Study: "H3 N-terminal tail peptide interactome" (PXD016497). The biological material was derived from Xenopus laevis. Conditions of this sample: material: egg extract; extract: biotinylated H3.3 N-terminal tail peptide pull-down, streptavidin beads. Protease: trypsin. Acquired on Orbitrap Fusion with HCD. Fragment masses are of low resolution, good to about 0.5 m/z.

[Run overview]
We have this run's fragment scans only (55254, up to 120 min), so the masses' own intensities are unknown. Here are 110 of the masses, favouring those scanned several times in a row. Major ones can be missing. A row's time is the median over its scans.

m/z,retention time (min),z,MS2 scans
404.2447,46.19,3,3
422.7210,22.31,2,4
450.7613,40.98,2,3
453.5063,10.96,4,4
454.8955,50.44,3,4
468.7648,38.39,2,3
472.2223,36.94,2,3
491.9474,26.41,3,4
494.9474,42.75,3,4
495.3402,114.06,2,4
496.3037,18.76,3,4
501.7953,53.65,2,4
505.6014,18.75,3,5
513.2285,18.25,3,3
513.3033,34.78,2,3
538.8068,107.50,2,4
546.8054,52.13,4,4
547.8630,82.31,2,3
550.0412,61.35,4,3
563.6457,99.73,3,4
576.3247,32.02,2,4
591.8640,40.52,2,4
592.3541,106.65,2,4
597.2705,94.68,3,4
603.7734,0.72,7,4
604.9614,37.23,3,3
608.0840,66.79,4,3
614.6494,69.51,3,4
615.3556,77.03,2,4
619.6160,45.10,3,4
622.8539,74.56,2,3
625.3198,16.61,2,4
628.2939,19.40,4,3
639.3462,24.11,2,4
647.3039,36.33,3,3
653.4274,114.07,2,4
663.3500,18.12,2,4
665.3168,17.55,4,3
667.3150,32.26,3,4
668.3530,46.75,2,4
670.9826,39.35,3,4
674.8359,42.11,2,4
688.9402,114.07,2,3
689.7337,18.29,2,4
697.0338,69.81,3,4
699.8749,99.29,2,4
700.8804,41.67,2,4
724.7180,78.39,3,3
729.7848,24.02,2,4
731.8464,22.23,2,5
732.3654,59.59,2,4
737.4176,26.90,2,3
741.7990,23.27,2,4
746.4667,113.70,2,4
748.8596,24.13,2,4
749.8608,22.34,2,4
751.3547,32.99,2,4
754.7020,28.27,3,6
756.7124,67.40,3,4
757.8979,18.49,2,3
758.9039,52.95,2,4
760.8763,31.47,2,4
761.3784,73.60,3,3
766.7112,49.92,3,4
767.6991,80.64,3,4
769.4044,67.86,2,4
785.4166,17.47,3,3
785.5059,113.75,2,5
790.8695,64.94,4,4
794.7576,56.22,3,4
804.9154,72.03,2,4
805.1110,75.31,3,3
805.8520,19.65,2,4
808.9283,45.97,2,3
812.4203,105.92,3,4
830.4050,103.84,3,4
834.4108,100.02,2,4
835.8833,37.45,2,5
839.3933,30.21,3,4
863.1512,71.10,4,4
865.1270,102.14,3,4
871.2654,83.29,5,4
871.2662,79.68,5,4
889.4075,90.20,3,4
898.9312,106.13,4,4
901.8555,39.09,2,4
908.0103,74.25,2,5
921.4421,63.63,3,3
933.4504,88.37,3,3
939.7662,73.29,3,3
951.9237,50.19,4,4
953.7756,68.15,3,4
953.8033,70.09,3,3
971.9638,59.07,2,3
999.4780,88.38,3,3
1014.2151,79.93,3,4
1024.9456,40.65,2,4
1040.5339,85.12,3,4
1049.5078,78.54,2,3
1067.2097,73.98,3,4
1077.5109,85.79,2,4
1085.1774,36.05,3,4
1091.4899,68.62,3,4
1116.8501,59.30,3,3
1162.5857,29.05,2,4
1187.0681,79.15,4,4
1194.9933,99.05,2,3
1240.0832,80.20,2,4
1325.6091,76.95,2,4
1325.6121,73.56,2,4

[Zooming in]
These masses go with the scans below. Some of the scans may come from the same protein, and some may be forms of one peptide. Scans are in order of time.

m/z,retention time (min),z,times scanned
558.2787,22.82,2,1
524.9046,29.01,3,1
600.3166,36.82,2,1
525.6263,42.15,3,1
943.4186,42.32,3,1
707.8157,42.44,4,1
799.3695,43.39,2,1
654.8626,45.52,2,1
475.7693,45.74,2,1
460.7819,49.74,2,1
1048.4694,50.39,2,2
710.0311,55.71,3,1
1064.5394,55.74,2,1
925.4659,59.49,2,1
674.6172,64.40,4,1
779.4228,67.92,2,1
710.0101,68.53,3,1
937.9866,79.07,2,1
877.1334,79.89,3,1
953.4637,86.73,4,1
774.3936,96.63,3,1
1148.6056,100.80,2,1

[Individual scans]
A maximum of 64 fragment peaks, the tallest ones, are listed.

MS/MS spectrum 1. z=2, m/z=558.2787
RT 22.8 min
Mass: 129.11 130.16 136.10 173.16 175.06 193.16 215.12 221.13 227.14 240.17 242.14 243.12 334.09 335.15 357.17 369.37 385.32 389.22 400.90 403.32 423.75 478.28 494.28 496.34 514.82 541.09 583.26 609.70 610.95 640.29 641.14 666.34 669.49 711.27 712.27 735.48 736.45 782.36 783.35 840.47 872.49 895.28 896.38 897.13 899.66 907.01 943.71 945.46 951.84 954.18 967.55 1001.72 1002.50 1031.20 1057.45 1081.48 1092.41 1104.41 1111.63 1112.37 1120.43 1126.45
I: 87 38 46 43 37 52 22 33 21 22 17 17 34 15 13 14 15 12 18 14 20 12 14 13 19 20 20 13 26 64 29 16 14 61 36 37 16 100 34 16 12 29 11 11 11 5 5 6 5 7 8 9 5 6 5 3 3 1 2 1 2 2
Identified fragments: 136.10 (immonium Y); 175.06 (y(1)+); 193.16 (a(2)+); 221.13 (b(2)+); 334.09 (b(3)+); 478.28 (y(4)-H2O+); 496.34 (y(4)+); 583.26 (y(5)+); 640.29 (y(6)+); 641.14 (y(6)+ isotope); 711.27 (y(7)+); 712.27 (y(7)+ isotope); 782.36 (y(8)+); 783.35 (y(8)+ isotope); 895.28 (y(9)+); 896.38 (y(9)+ isotope)
Peptide call: GYLAAGSSYAR
Conf.: 99%
Protein: TATA-binding protein interacting (TIP20) domain-containing protein (XELAEV_18017531mg, A0A974DDC4)

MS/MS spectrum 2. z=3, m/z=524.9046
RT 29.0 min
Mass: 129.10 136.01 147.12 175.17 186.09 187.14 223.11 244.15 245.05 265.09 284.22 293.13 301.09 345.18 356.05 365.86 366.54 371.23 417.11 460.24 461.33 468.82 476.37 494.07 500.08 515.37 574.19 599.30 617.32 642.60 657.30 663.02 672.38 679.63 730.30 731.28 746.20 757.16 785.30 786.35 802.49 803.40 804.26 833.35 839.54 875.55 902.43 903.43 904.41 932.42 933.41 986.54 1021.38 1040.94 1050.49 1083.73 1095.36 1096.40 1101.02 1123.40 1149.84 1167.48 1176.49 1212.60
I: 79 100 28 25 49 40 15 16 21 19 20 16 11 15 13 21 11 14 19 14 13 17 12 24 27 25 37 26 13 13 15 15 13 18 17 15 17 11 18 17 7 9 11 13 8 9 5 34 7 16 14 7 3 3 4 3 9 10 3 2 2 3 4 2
Identified fragments: 129.10 (y(1)-H2O+); 136.01 (immonium Y); 147.12 (y(1)+); 186.09 (y(3)++); 265.09 (a(2)+); 284.22 (y(2)+); 293.13 (b(2)+); 371.23 (y(3)+); 460.24 (b(4)-H2O+); 599.30 (y(5)+); 875.55 (y(7)+); 932.42 (y(8)+); 1095.36 (y(9)+)
Peptide call: YENAYGEFVESHK
Conf.: 99%
Protein: Thioredoxin reductase 3 (txnrd3.L, A0A8J0PYE6)

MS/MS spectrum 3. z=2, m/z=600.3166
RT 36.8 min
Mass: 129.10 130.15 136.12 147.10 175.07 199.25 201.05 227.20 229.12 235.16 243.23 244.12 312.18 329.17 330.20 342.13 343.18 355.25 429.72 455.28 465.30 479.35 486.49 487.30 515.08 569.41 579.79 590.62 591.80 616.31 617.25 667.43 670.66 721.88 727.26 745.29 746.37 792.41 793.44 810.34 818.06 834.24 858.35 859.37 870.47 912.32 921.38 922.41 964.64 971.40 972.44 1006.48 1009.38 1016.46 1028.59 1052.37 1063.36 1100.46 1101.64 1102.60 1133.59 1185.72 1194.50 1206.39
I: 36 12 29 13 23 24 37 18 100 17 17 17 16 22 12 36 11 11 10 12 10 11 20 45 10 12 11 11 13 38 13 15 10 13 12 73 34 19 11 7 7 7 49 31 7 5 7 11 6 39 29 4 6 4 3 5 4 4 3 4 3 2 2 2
Identified fragments: 175.07 (y(1)+); 201.05 (a(2)+); 229.12 (b(2)+); 235.16 (y(5)-H2O++); 312.18 (y(3)-NH3+); 329.17 (y(3)+); 342.13 (b(3)+); 429.72 (y(8)++); 455.28 (b(4)+); 486.49 (y(9)++); 487.30 (y(5)+); 616.31 (y(6)+); 617.25 (y(6)+ isotope); 727.26 (y(7)-H2O+); 745.29 (y(7)+); 746.37 (y(7)+ isotope); 858.35 (y(8)+); 859.37 (y(8)+ isotope); 971.40 (y(9)+); 972.44 (y(9)+ isotope); 1100.46 (y(10)+); 1101.64 (y(10)+ isotope)
Peptide call: VELLEEGTPGR
Conf.: 99%
Protein: Thioredoxin reductase 3 (txnrd3.L, A0A8J0PYE6)

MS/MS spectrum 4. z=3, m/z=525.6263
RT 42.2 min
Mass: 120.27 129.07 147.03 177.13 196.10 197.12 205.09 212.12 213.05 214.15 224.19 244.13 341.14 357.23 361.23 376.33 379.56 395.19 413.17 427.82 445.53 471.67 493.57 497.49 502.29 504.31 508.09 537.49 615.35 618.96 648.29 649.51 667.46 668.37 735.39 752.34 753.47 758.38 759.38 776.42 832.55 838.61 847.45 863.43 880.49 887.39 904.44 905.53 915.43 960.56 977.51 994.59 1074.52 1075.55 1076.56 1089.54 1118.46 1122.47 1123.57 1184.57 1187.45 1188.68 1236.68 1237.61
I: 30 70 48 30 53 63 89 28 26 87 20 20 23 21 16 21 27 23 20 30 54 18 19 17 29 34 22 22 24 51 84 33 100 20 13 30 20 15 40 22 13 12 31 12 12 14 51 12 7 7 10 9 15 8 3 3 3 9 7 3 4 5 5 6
Identified fragments: 129.07 (y(1)-H2O+); 147.03 (y(1)+); 214.15 (a(2)+); 224.19 (b(2)-H2O+); 357.23 (y(3)-NH3+); 413.17 (y(10)+++); 445.53 (y(11)+++); 471.67 (b(8)-H2O++); 497.49 (y(8)++); 502.29 (y(4)+); 537.49 (b(9)++); 615.35 (y(5)+); 618.96 (y(10)++); 667.46 (y(11)++); 735.39 (y(6)-NH3+); 752.34 (y(6)+); 863.43 (y(7)-NH3+); 880.49 (y(7)+); 960.56 (b(8)+); 1122.47 (y(9)+); 1123.57 (y(9)+ isotope); 1184.57 (b(10)-NH3+); 1236.68 (y(10)+)
Peptide call: QLPNELQHLQNLK
Conf.: 99%
Protein: Leucine-rich repeat-containing protein 40 (lrrc40, Q6GPJ5)

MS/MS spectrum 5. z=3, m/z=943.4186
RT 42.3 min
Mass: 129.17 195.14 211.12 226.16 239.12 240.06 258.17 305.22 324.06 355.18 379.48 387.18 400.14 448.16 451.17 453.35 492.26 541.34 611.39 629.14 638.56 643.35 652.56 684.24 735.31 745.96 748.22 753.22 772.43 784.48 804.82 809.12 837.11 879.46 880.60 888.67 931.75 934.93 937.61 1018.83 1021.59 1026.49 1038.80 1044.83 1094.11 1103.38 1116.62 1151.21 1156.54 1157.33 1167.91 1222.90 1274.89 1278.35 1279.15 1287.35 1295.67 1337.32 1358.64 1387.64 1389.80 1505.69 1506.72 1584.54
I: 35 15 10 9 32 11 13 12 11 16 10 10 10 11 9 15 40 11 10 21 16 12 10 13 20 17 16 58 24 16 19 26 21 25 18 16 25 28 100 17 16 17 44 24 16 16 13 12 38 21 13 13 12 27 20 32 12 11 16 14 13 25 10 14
Identified fragments: 211.12 (a(2)+); 239.12 (b(2)+); 305.22 (y(2)-NH3+); 492.26 (y(4)+); 735.31 (b(6)-H2O+); 753.22 (b(6)+ or y(13)++); 837.11 (b(14)++); 937.61 (parent-H2O+++); 1026.49 (b(17)++); 1038.80 (y(18)++); 1094.11 (y(19)-H2O++); 1156.54 (y(10)+); 1167.91 (y(20)++); 1295.67 (y(22)++); 1505.69 (y(13)+); 1506.72 (y(13)+ isotope)
Peptide call: HTQQEEPTENEPDHSEYAVDLGFR
Conf.: 90%
Protein: a variant or close relative of Ubiquitin recognition factor in ER-associated degradation protein 1 (ufd1.L, Q6INJ6)

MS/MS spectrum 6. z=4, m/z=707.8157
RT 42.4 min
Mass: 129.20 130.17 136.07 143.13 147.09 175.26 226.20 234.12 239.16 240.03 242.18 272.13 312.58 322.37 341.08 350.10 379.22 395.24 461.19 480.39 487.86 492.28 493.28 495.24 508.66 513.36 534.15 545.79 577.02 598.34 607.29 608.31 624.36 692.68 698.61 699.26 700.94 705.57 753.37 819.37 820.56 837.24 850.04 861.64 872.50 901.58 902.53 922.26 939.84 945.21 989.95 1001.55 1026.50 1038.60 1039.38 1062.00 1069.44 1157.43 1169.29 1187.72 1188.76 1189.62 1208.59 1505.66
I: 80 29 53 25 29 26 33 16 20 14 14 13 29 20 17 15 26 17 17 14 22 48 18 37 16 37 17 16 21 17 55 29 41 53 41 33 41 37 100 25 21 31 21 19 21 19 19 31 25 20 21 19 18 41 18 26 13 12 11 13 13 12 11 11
The same neutral mass as scan 5, in a different charge state and at about the same time. Recurring here: that scan's b(2)+, b(14)++, b(17)++, y(4)+, y(13)+ and y(18)++.
Identified fragments: 136.07 (immonium Y); 175.26 (y(1)+ or b(3)-H2O++); 239.16 (b(2)+); 312.58 (b(5)++); 350.10 (b(3)-NH3+); 379.22 (y(3)+); 492.28 (y(4)+); 493.28 (y(4)+ isotope); 495.24 (b(4)+); 545.79 (y(14)+++); 607.29 (y(5)+); 608.31 (y(5)+ isotope); 624.36 (b(5)+); 692.68 (y(18)+++); 753.37 (b(6)+ or y(13)++); 837.24 (b(14)++); 939.84 (y(16)++); 945.21 (b(16)++); 989.95 (y(17)++); 1026.50 (b(17)++); 1038.60 (y(18)++); 1062.00 (b(18)++); 1069.44 (y(9)+); 1169.29 (b(20)++); 1505.66 (y(13)+)
Peptide call: HTQQEEPTENEPDHSEYAVDLGFR
Conf.: 99%
Protein: a variant or close relative of Ubiquitin recognition factor in ER-associated degradation protein 1 (ufd1.L, Q6INJ6)

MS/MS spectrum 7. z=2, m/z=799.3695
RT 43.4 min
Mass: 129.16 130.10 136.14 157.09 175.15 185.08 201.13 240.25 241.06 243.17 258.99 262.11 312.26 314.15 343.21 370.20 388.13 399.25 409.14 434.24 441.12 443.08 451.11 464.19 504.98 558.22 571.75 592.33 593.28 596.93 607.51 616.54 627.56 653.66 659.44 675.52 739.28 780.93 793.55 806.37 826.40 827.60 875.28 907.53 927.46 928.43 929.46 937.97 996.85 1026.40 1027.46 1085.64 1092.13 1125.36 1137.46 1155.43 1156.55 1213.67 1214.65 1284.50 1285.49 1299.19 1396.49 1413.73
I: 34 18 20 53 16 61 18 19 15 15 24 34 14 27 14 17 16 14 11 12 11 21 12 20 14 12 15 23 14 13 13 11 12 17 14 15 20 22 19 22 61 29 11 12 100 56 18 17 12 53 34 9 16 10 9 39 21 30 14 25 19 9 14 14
Identified fragments: 157.09 (a(2)+ or y(1)-H2O+); 175.15 (y(1)+); 185.08 (b(2)+); 262.11 (y(2)+); 314.15 (b(3)+); 443.08 (b(4)+); 464.19 (y(4)+); 592.33 (y(5)+); 739.28 (y(6)+); 826.40 (y(7)+); 927.46 (y(8)+); 928.43 (y(8)+ isotope); 1026.40 (y(9)+); 1027.46 (y(9)+ isotope); 1137.46 (y(10)-H2O+); 1155.43 (y(10)+); 1156.55 (y(10)+ isotope); 1284.50 (y(11)+); 1285.49 (y(11)+ isotope)
Peptide call: ALEEEVTSFQSDSR
Conf.: 99%
Protein: MGC132241 protein (vma12.L, Q3B8B0)

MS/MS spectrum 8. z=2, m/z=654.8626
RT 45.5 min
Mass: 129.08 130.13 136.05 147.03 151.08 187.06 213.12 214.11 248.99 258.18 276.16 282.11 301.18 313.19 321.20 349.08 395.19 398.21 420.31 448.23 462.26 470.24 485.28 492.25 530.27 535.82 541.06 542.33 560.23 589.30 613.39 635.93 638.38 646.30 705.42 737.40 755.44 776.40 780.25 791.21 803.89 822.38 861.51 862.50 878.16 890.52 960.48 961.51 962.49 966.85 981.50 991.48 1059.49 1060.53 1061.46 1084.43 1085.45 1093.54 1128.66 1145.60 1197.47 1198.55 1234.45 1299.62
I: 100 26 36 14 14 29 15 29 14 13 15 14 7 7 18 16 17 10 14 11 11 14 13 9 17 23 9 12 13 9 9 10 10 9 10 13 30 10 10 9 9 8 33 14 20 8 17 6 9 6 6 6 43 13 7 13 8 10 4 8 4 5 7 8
Identified fragments: 129.08 (y(1)-H2O+); 147.03 (y(1)+); 321.20 (y(3)+ or a(3)+); 349.08 (b(3)+); 420.31 (y(4)+); 448.23 (b(4)+); 776.40 (b(7)+); 861.51 (y(8)+); 862.50 (y(8)+ isotope); 960.48 (y(9)+); 961.51 (y(9)+ isotope); 1128.66 (y(11)-NH3+); 1145.60 (y(11)+)
Peptide call: YGQVTNLLVSSK
Conf.: 99%
Protein: DnaJ homolog subfamily C member 17 (dnajc17.S, A0A8J1LKG3)

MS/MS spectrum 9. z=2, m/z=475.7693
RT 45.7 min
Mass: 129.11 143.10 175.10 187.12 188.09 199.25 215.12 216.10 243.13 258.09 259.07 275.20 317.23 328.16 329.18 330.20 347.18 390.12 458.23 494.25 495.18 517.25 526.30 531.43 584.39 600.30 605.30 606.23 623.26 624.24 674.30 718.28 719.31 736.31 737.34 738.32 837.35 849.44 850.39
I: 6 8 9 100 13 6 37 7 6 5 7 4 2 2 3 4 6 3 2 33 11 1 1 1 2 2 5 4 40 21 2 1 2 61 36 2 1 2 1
Identified fragments: 175.10 (y(1)+); 187.12 (a(2)+); 215.12 (b(2)+); 258.09 (y(2)-H2O+); 259.07 (y(2)-NH3+); 328.16 (b(3)+); 329.18 (y(3)-H2O+); 330.20 (y(3)-NH3+); 347.18 (y(3)+); 494.25 (y(4)+); 495.18 (y(4)+ isotope); 605.30 (y(5)-H2O+); 623.26 (y(5)+); 624.24 (y(5)+ isotope); 736.31 (y(6)+); 737.34 (y(6)+ isotope)
Peptide call: TLIEFATR
Conf.: 99%
Protein: Cytosol aminopeptidase (lap3.L, Q6NU90)

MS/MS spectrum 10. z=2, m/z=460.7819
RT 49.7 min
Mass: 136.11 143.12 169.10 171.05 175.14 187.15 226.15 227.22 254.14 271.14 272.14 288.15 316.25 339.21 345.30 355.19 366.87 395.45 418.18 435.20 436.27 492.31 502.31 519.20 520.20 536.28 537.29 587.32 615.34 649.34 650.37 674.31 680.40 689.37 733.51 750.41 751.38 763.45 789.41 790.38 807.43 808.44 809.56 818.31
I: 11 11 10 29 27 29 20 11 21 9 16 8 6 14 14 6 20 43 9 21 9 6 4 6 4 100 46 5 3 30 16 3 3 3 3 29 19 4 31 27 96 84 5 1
Identified fragments: 143.12 (a(2)+); 171.05 (b(2)+); 175.14 (y(1)+); 254.14 (b(3)-H2O+); 271.14 (y(2)-NH3+); 272.14 (b(3)+); 288.15 (y(2)+); 316.25 (y(5)-H2O++); 366.87 (y(6)-H2O++); 395.45 (y(7)-H2O++); 418.18 (y(3)-NH3+); 435.20 (y(3)+); 519.20 (y(4)-NH3+); 536.28 (y(4)+); 537.29 (y(4)+ isotope); 615.34 (b(6)-H2O+); 649.34 (y(5)+); 650.37 (y(5)+ isotope); 733.51 (y(6)-NH3+); 750.41 (y(6)+); 807.43 (y(7)+)
Peptide call: IGTITFIR
Conf.: 99%
Protein: Ubiquitin recognition factor in ER-associated degradation protein 1 (ufd1.L, Q6INJ6)

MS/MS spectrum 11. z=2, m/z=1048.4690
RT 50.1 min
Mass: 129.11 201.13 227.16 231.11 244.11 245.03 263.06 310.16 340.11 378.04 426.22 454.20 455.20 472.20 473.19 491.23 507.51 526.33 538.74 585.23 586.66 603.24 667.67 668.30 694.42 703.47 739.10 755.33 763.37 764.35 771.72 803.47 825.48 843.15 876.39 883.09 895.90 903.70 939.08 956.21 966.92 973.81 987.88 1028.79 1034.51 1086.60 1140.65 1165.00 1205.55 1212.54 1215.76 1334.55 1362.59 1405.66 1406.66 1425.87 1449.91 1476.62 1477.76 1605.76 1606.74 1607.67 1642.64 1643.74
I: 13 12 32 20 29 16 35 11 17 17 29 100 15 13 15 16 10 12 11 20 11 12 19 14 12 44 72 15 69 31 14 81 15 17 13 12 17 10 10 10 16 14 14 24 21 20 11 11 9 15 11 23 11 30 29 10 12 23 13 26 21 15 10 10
Identified fragments: 227.16 (b(2)-NH3+); 244.11 (b(2)+); 263.06 (y(2)+); 378.04 (y(3)+); 426.22 (a(4)+); 454.20 (b(4)+); 455.20 (b(4)+ isotope); 473.19 (y(4)-H2O+); 491.23 (y(4)+); 538.74 (b(10)++); 603.24 (b(11)++ or y(5)-NH3+); 703.47 (b(13)++); 739.10 (b(14)++); 763.37 (b(7)+); 764.35 (b(7)+ isotope); 803.47 (b(15)++); 1205.55 (b(11)+); 1334.55 (b(12)+); 1405.66 (b(13)+); 1406.66 (b(13)+ isotope); 1476.62 (b(14)+); 1477.76 (b(14)+ isotope); 1605.76 (b(15)+); 1606.74 (b(15)+ isotope); 1642.64 (y(15)+); 1643.74 (y(15)+ isotope)
Peptide call: SRPLPPDPSEEEAAELDDE
Conf.: 99%
Protein: PCNA-associated factor (pclaf.L, A0A1L8H048)

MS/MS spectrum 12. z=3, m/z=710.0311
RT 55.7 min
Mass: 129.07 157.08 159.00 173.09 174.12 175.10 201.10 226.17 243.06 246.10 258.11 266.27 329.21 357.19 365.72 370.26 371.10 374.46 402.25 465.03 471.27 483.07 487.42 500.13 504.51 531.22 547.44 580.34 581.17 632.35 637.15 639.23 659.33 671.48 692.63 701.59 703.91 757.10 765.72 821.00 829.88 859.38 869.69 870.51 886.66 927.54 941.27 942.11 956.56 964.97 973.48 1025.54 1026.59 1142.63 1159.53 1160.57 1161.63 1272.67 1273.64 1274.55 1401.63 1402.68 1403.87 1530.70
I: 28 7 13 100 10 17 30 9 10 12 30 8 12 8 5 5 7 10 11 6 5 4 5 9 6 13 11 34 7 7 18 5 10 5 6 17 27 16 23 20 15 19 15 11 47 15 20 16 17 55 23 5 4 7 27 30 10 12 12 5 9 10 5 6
Identified fragments: 157.08 (y(1)-H2O+); 159.00 (immonium W); 173.09 (a(2)+); 175.10 (y(1)+); 201.10 (b(2)+); 258.11 (b(3)+); 266.27 (y(4)++); 329.21 (a(4)+); 357.19 (b(4)+); 365.72 (y(6)++); 402.25 (y(3)+); 471.27 (b(5)+); 487.42 (y(8)++); 531.22 (y(4)+); 580.34 (y(9)++); 637.15 (y(10)++); 659.33 (y(5)+); 701.59 (y(11)++); 765.72 (y(12)++); 829.88 (y(13)++); 859.38 (y(7)+); 886.66 (y(14)++); 964.97 (y(16)++); 973.48 (y(8)+); 1159.53 (y(9)+); 1272.67 (y(10)+); 1273.64 (y(10)+ isotope); 1401.63 (y(11)+)
Peptide call: SIGVNQQEIWNEAKENIR
Conf.: 99%
Protein: Cytosol aminopeptidase (lap3.L, Q6NU90)

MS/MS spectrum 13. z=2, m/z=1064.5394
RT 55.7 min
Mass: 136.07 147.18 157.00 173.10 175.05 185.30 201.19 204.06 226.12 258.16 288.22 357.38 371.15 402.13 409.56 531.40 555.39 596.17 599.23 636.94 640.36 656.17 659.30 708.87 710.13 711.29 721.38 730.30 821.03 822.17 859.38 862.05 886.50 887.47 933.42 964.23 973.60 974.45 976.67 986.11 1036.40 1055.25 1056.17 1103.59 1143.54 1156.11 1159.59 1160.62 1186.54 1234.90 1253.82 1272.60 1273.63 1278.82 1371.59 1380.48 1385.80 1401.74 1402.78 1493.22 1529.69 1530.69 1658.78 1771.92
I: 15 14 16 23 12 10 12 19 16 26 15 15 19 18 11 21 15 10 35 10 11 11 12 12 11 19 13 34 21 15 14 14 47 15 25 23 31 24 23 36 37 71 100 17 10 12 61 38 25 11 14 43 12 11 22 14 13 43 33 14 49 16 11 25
The same neutral mass as scan 12, in a different charge state and at about the same time. Shared peaks include that scan's y(5)+, y(7)+, y(8)+, y(9)+, y(10)+, y(10)++, y(11)+ and y(14)++.
Identified fragments: 157.00 (y(1)-H2O+); 173.10 (a(2)+); 175.05 (y(1)+); 201.19 (b(2)+); 258.16 (b(3)+); 288.22 (y(2)+); 357.38 (b(4)+); 402.13 (y(3)+); 531.40 (y(4)+); 599.23 (b(6)+); 636.94 (y(10)++); 659.30 (y(5)+); 730.30 (y(6)+); 859.38 (y(7)+); 886.50 (y(14)++); 973.60 (y(8)+); 974.45 (y(8)+ isotope); 1055.25 (parent-H2O++); 1159.59 (y(9)+); 1160.62 (y(9)+ isotope); 1272.60 (y(10)+); 1273.63 (y(10)+ isotope); 1401.74 (y(11)+); 1402.78 (y(11)+ isotope); 1529.69 (y(12)+); 1530.69 (y(12)+ isotope); 1771.92 (y(14)+)
Peptide call: SIGVNQQEIWNEAKENIR
Conf.: 99%
Protein: Cytosol aminopeptidase (lap3.L, Q6NU90)

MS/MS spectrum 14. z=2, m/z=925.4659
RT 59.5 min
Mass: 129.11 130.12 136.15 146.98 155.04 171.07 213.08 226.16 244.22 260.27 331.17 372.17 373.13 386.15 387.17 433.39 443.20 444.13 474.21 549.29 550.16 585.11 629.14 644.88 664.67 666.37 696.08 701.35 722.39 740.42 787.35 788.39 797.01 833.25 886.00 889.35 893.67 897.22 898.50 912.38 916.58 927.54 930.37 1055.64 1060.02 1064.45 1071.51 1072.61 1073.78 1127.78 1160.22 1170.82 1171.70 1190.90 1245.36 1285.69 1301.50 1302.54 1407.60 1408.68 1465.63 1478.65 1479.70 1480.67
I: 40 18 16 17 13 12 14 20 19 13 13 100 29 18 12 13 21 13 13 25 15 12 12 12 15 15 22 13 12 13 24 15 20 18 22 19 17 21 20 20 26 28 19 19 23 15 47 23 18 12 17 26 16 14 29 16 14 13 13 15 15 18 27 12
Identified fragments: 129.11 (y(1)-H2O+); 136.15 (immonium Y); 146.98 (y(1)+); 372.17 (y(4)+); 373.13 (y(4)+ isotope); 386.15 (b(4)+); 443.20 (y(5)+); 549.29 (b(5)+); 787.35 (y(9)+); 788.39 (y(9)+ isotope); 797.01 (y(15)++); 916.58 (parent-H2O++); 1071.51 (y(11)+); 1072.61 (y(11)+ isotope); 1301.50 (y(13)+); 1302.54 (y(13)+ isotope); 1407.60 (b(13)+); 1478.65 (b(14)+)
Peptide call: SGLQYMVHFGSSLAPGAK
Conf.: 99%
Protein: Dolichyl-diphosphooligosaccharide--protein glycosyltransferase subunit 1 (rpn1.L, Q7ZXV2)

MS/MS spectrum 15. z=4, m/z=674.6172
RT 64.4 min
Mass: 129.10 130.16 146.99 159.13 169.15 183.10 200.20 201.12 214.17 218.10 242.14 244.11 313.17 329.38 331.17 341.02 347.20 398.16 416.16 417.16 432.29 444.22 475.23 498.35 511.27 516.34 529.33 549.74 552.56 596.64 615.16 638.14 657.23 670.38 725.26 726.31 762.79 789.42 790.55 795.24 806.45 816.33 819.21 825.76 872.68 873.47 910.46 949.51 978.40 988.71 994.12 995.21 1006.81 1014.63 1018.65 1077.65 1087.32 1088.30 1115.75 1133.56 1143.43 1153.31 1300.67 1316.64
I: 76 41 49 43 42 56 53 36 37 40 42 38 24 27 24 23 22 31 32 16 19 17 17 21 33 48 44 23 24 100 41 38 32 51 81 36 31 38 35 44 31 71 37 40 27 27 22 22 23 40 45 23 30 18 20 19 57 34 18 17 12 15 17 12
Identified fragments: 129.10 (y(1)-H2O+); 146.99 (y(1)+); 159.13 (immonium W); 200.20 (y(2)-H2O+); 214.17 (a(2)+); 218.10 (y(2)+); 242.14 (b(2)+); 313.17 (b(3)+); 331.17 (y(3)+); 444.22 (y(4)+); 670.38 (parent-H2O++++); 725.26 (y(18)+++); 762.79 (y(19)+++ or b(13)-H2O++); 795.24 (y(20)+++); 816.33 (y(14)++); 872.68 (y(15)++); 910.46 (y(8)+); 994.12 (y(17)++); 1087.32 (y(18)++); 1143.43 (y(19)++); 1316.64 (y(11)+)
Peptide call: QLAPIWDQLGEKYKDHESIIIAK
Conf.: 98%
Protein: a variant or close relative of Protein disulfide-isomerase (p4hb.S, Q7SY98)

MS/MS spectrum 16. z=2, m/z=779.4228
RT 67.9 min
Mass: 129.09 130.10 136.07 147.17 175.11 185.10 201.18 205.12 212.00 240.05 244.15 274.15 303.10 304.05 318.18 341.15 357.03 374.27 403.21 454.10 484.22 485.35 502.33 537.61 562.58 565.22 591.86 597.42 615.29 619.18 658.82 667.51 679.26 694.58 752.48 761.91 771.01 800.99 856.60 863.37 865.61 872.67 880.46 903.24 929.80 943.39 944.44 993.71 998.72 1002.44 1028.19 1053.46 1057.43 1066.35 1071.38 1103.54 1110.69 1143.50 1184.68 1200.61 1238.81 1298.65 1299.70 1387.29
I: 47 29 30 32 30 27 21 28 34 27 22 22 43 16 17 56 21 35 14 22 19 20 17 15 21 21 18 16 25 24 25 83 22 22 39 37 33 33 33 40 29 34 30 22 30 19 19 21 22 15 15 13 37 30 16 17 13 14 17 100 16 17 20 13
Relative to scan 4, this peptide measures about 17.03 Da lighter. Recurring here: scan 4's y(1)+, y(4)+, y(5)+, y(6)+, y(7)+, y(10)++ and y(11)++. Shifted by that mass: that scan's b(8)+ to 943.39.
Identified fragments: 129.09 (y(1)-H2O+); 147.17 (y(1)+); 374.27 (y(3)+); 484.22 (y(4)-H2O+); 485.35 (y(4)-NH3+); 502.33 (y(4)+); 565.22 (b(5)+); 597.42 (y(5)-H2O+); 615.29 (y(5)+); 619.18 (y(10)++); 667.51 (y(11)++); 752.48 (y(6)+); 880.46 (y(7)+); 943.39 (b(8)+); 993.71 (y(8)+); 1184.68 (b(10)+); 1298.65 (b(11)+)
Peptide call: (pyro)-QLPNELQHLQNLK
Conf.: 99%
Protein: Leucine-rich repeat-containing protein 40 (lrrc40, Q6GPJ5)

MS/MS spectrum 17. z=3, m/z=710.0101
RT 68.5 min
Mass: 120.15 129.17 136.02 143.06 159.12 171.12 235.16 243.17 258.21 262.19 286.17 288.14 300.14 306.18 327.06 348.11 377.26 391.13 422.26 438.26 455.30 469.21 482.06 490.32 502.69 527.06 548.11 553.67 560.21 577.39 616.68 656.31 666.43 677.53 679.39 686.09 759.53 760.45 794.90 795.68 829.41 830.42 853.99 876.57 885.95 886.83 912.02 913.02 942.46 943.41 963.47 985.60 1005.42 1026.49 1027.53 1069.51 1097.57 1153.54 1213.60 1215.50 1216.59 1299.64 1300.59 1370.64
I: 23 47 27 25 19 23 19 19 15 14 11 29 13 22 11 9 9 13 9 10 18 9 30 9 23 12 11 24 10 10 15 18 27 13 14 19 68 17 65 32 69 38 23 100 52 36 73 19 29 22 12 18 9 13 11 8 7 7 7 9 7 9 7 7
Identified fragments: 120.15 (immonium F); 136.02 (immonium Y); 286.17 (y(2)-NH3+); 288.14 (b(3)-H2O+); 306.18 (b(3)+); 377.26 (b(4)+); 438.26 (y(7)++); 502.69 (y(8)++); 560.21 (y(9)++); 616.68 (y(10)++); 666.43 (y(11)++); 759.53 (y(12)++); 794.90 (y(13)++); 876.57 (y(14)++); 912.02 (y(15)++); 985.60 (y(16)++)
Peptide call: ASFAYAWVLDETGEERQR
Conf.: 99%
Protein: HBS1-like protein (hbs1l.L, Q6GNS6)

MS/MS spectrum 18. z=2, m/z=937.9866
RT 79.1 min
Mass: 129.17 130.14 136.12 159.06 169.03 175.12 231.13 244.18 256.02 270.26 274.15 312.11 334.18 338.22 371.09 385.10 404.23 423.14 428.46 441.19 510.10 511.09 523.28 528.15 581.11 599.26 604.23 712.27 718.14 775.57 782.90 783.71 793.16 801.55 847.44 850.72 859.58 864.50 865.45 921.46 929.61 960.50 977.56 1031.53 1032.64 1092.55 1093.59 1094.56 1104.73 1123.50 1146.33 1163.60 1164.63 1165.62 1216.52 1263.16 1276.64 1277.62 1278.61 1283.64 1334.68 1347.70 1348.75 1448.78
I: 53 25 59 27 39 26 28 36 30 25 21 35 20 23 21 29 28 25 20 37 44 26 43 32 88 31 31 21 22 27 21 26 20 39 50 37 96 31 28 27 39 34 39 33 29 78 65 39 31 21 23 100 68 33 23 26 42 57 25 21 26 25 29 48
Identified fragments: 136.12 (immonium Y); 175.12 (y(1)+); 312.11 (b(3)+); 338.22 (y(2)+); 423.14 (b(4)-H2O+); 441.19 (b(4)+); 523.28 (y(4)+); 528.15 (b(5)+); 599.26 (b(6)+); 712.27 (b(7)+); 718.14 (y(13)++); 782.90 (y(14)++); 847.44 (y(7)-NH3+); 864.50 (y(7)+); 977.56 (y(8)+); 1092.55 (y(9)+); 1093.59 (y(9)+ isotope); 1163.60 (y(10)+); 1164.63 (y(10)+ isotope); 1276.64 (y(11)+); 1334.68 (b(13)-H2O+); 1347.70 (y(12)+)
Peptide call: (pyro)-QVTESALADLNNIGKYR
Conf.: 99%
Protein: Cytosol aminopeptidase (lap3.L, Q6NU90)

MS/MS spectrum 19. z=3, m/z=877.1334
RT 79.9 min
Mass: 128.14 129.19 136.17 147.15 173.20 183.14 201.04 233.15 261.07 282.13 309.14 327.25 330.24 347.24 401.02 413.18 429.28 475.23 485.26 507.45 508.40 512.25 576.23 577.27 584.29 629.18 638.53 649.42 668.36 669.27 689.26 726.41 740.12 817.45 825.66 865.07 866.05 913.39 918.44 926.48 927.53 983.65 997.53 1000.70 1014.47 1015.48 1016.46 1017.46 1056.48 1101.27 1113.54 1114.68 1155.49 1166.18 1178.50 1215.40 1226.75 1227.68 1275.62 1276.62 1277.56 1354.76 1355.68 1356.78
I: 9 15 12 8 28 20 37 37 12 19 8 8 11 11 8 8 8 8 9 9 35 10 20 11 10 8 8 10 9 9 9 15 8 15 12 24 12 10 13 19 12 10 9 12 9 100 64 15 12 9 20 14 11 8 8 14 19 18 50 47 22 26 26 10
Identified fragments: 136.17 (immonium Y); 147.15 (y(1)+); 183.14 (b(2)-H2O+); 201.04 (b(2)+); 282.13 (b(3)-H2O+); 347.24 (y(3)+); 429.28 (b(4)+); 475.23 (y(4)+); 508.40 (y(9)++); 512.25 (b(5)-H2O+); 576.23 (y(5)+); 638.53 (y(11)++); 689.26 (y(6)+); 726.41 (b(13)++); 817.45 (y(7)+); 918.44 (y(8)+); 997.53 (y(9)-H2O+); 1014.47 (b(9)+); 1015.48 (y(9)+); 1016.46 (y(9)+ isotope); 1101.27 (y(19)++); 1113.54 (b(10)+); 1114.68 (b(10)+ isotope); 1178.50 (y(10)+); 1215.40 (y(21)++); 1226.75 (b(11)+); 1275.62 (y(11)+); 1276.62 (y(11)+ isotope); 1354.76 (b(12)+); 1355.68 (b(12)+ isotope)
Peptide call: VTVETVFTHVLQPYPTQITQAEK
Conf.: 99%
Protein: Dolichyl-diphosphooligosaccharide--protein glycosyltransferase subunit 1 (rpn1.L, Q7ZXV2)

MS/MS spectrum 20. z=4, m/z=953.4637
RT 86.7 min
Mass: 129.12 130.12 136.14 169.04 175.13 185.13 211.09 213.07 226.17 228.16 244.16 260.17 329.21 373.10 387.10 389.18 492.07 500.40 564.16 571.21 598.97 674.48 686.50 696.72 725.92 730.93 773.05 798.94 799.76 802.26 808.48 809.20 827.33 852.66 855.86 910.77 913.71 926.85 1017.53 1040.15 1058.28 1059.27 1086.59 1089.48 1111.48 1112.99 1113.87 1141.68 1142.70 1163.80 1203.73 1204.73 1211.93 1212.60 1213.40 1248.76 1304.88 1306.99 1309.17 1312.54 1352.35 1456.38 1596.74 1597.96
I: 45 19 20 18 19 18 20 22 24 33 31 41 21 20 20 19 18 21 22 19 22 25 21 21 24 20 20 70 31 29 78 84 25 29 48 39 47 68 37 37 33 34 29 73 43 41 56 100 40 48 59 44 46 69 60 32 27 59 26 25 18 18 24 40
Identified fragments: 129.12 (y(1)-H2O+); 228.16 (b(2)+); 260.17 (y(2)+); 329.21 (b(3)+); 500.40 (y(9)++); 809.20 (y(23)+++); 1058.28 (y(20)++); 1112.99 (y(10)+); 1211.93 (y(11)+); 1212.60 (y(23)++); 1597.96 (y(15)+)
Peptide call: VQTPDMTTQEAANPPDTAMTLPSDSVIN(deam)AHAIMTLK
Conf.: 40%
Other contenders: VQTPDMTTQEAANPPDTAMTLPSDSVINAHAIMTLK picked at isotope +1, 15%; VQTPDMTTQEAAN(deam)PPDTAMTLPSDSVINAHAIMTLK, 10%; VQTPDMTTQ(deam)EAANPPDTAMTLPSDSVINAHAIMTLK, 10%
Protein: Leucine-rich repeat-containing protein 40 (lrrc40, Q6GPJ5), if the peptide is right

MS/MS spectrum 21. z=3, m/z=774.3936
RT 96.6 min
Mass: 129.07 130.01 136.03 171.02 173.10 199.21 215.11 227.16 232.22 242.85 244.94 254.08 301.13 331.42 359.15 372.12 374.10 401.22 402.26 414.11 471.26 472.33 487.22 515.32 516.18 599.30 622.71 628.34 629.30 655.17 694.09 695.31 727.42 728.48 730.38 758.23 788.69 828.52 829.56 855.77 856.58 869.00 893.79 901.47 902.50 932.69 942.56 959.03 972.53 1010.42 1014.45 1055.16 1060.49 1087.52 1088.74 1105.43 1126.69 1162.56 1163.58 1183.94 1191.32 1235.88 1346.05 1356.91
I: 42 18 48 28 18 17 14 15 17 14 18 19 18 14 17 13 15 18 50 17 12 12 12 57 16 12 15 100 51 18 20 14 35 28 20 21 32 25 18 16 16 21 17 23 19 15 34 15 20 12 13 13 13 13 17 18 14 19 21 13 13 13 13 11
Identified fragments: 136.03 (immonium Y); 171.02 (b(2)-H2O+); 215.11 (y(2)-NH3+); 232.22 (y(2)+); 374.10 (b(4)+); 402.26 (y(4)+); 515.32 (y(5)+); 516.18 (y(5)+ isotope); 628.34 (y(6)+); 629.30 (y(6)+ isotope); 727.42 (y(7)+); 730.38 (b(7)+); 788.69 (b(14)-H2O++); 828.52 (y(8)+); 942.56 (y(9)+); 972.53 (b(9)+); 1087.52 (b(10)+)
Peptide call: STQGDQIIEDEYNTVLIAVGR
Conf.: 99%
Protein: Thioredoxin reductase 3 (txnrd3.L, A0A8J0PYE6)

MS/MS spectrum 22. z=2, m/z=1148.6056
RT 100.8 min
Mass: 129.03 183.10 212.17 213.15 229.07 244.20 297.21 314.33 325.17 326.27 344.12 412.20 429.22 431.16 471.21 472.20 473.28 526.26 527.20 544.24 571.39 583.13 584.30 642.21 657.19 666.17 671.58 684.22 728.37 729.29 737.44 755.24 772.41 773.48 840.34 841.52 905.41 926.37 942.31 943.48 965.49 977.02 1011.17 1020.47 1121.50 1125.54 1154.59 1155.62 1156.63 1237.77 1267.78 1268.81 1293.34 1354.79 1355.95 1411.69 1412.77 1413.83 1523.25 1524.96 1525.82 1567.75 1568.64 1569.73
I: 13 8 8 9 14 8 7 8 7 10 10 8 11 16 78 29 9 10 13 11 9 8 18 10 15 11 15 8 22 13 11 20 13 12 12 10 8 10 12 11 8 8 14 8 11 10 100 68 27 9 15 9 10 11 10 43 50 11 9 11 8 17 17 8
Identified fragments: 129.03 (y(1)-H2O+); 229.07 (b(2)+); 314.33 (a(3)+); 325.17 (b(3)-NH3+); 429.22 (b(4)+); 471.21 (y(4)+); 472.20 (y(4)+ isotope); 526.26 (b(5)-NH3+); 584.30 (y(5)+); 657.19 (b(6)+); 671.58 (y(6)+); 728.37 (y(7)+); 729.29 (y(7)+ isotope); 755.24 (b(7)-NH3+); 772.41 (b(7)+); 942.31 (b(9)+ or y(9)+); 1125.54 (b(11)-NH3+); 1154.59 (y(11)+); 1155.62 (y(11)+ isotope); 1267.78 (y(12)+); 1268.81 (y(12)+ isotope); 1354.79 (y(13)+); 1355.95 (y(13)+ isotope); 1411.69 (y(14)+); 1524.96 (y(15)+); 1525.82 (y(15)+ isotope)
Peptide call: LDLSNNDIGSLPDTLGSLPNLK
Conf.: 99%
Protein: Leucine-rich repeat-containing protein 40 (lrrc40, Q6GPJ5)

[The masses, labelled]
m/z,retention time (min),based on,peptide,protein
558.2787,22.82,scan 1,GYLAAGSSYAR,TATA-binding protein interacting (TIP20) domain-containing protein (A0A974DDC4)
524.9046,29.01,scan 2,YENAYGEFVESHK,txnrd3.L
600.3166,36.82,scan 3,VELLEEGTPGR,txnrd3.L
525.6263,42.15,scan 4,QLPNELQHLQNLK,lrrc40
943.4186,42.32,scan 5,HTQQEEPTENEPDHSEYAVDLGFR,a variant or close relative of ufd1.L
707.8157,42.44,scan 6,HTQQEEPTENEPDHSEYAVDLGFR,a variant or close relative of ufd1.L
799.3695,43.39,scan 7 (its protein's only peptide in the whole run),ALEEEVTSFQSDSR,vma12.L (rests on one peptide)
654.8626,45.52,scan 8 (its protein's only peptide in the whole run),YGQVTNLLVSSK,dnajc17.S (rests on one peptide)
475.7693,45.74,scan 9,TLIEFATR,lap3.L
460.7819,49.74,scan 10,IGTITFIR,ufd1.L
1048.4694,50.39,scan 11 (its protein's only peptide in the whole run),SRPLPPDPSEEEAAELDDE,pclaf.L (rests on one peptide)
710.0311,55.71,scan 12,SIGVNQQEIWNEAKENIR,lap3.L
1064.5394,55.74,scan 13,SIGVNQQEIWNEAKENIR,lap3.L
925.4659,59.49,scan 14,SGLQYMVHFGSSLAPGAK,rpn1.L
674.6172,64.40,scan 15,QLAPIWDQLGEKYKDHESIIIAK,a variant or close relative of p4hb.S
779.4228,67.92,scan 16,(pyro)-QLPNELQHLQNLK,lrrc40
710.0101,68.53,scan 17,ASFAYAWVLDETGEERQR,hbs1l.L
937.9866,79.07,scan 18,(pyro)-QVTESALADLNNIGKYR,lap3.L
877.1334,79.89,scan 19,VTVETVFTHVLQPYPTQITQAEK,rpn1.L
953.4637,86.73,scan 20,VQTPDMTTQEAANPPDTAMTLPSDSVIN(deam)AHAIMTLK (only a guess),"lrrc40, if the peptide is right"
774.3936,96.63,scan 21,STQGDQIIEDEYNTVLIAVGR,txnrd3.L
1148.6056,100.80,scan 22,LDLSNNDIGSLPDTLGSLPNLK,lrrc40

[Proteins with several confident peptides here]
- Scans 2, 3 and 21: 3 peptides of Thioredoxin reductase 3 (txnrd3.L, A0A8J0PYE6). These scans cover residues 226-238, 355-365 and 372-392 of its 598 residues.
- Scans 4, 16 and 22: 2 peptides of Leucine-rich repeat-containing protein 40 (lrrc40, Q6GPJ5). These scans cover residues 142-154 and 317-338 of its 605 residues. Scan 20 may belong here too.
- Scans 5, 6 and 10: 2 peptides of Ubiquitin recognition factor in ER-associated degradation protein 1 (ufd1.L, Q6INJ6) or of its close relatives.
- Scans 9, 12, 13 and 18: 3 peptides of Cytosol aminopeptidase (lap3.L, Q6NU90). These scans cover residues 79-96, 415-431 and 480-487 of its 495 residues.
- Scans 14 and 19: 2 peptides of Dolichyl-diphosphooligosaccharide--protein glycosyltransferase subunit 1 (rpn1.L, Q7ZXV2). These scans cover residues 97-114 and 117-139 of its 595 residues.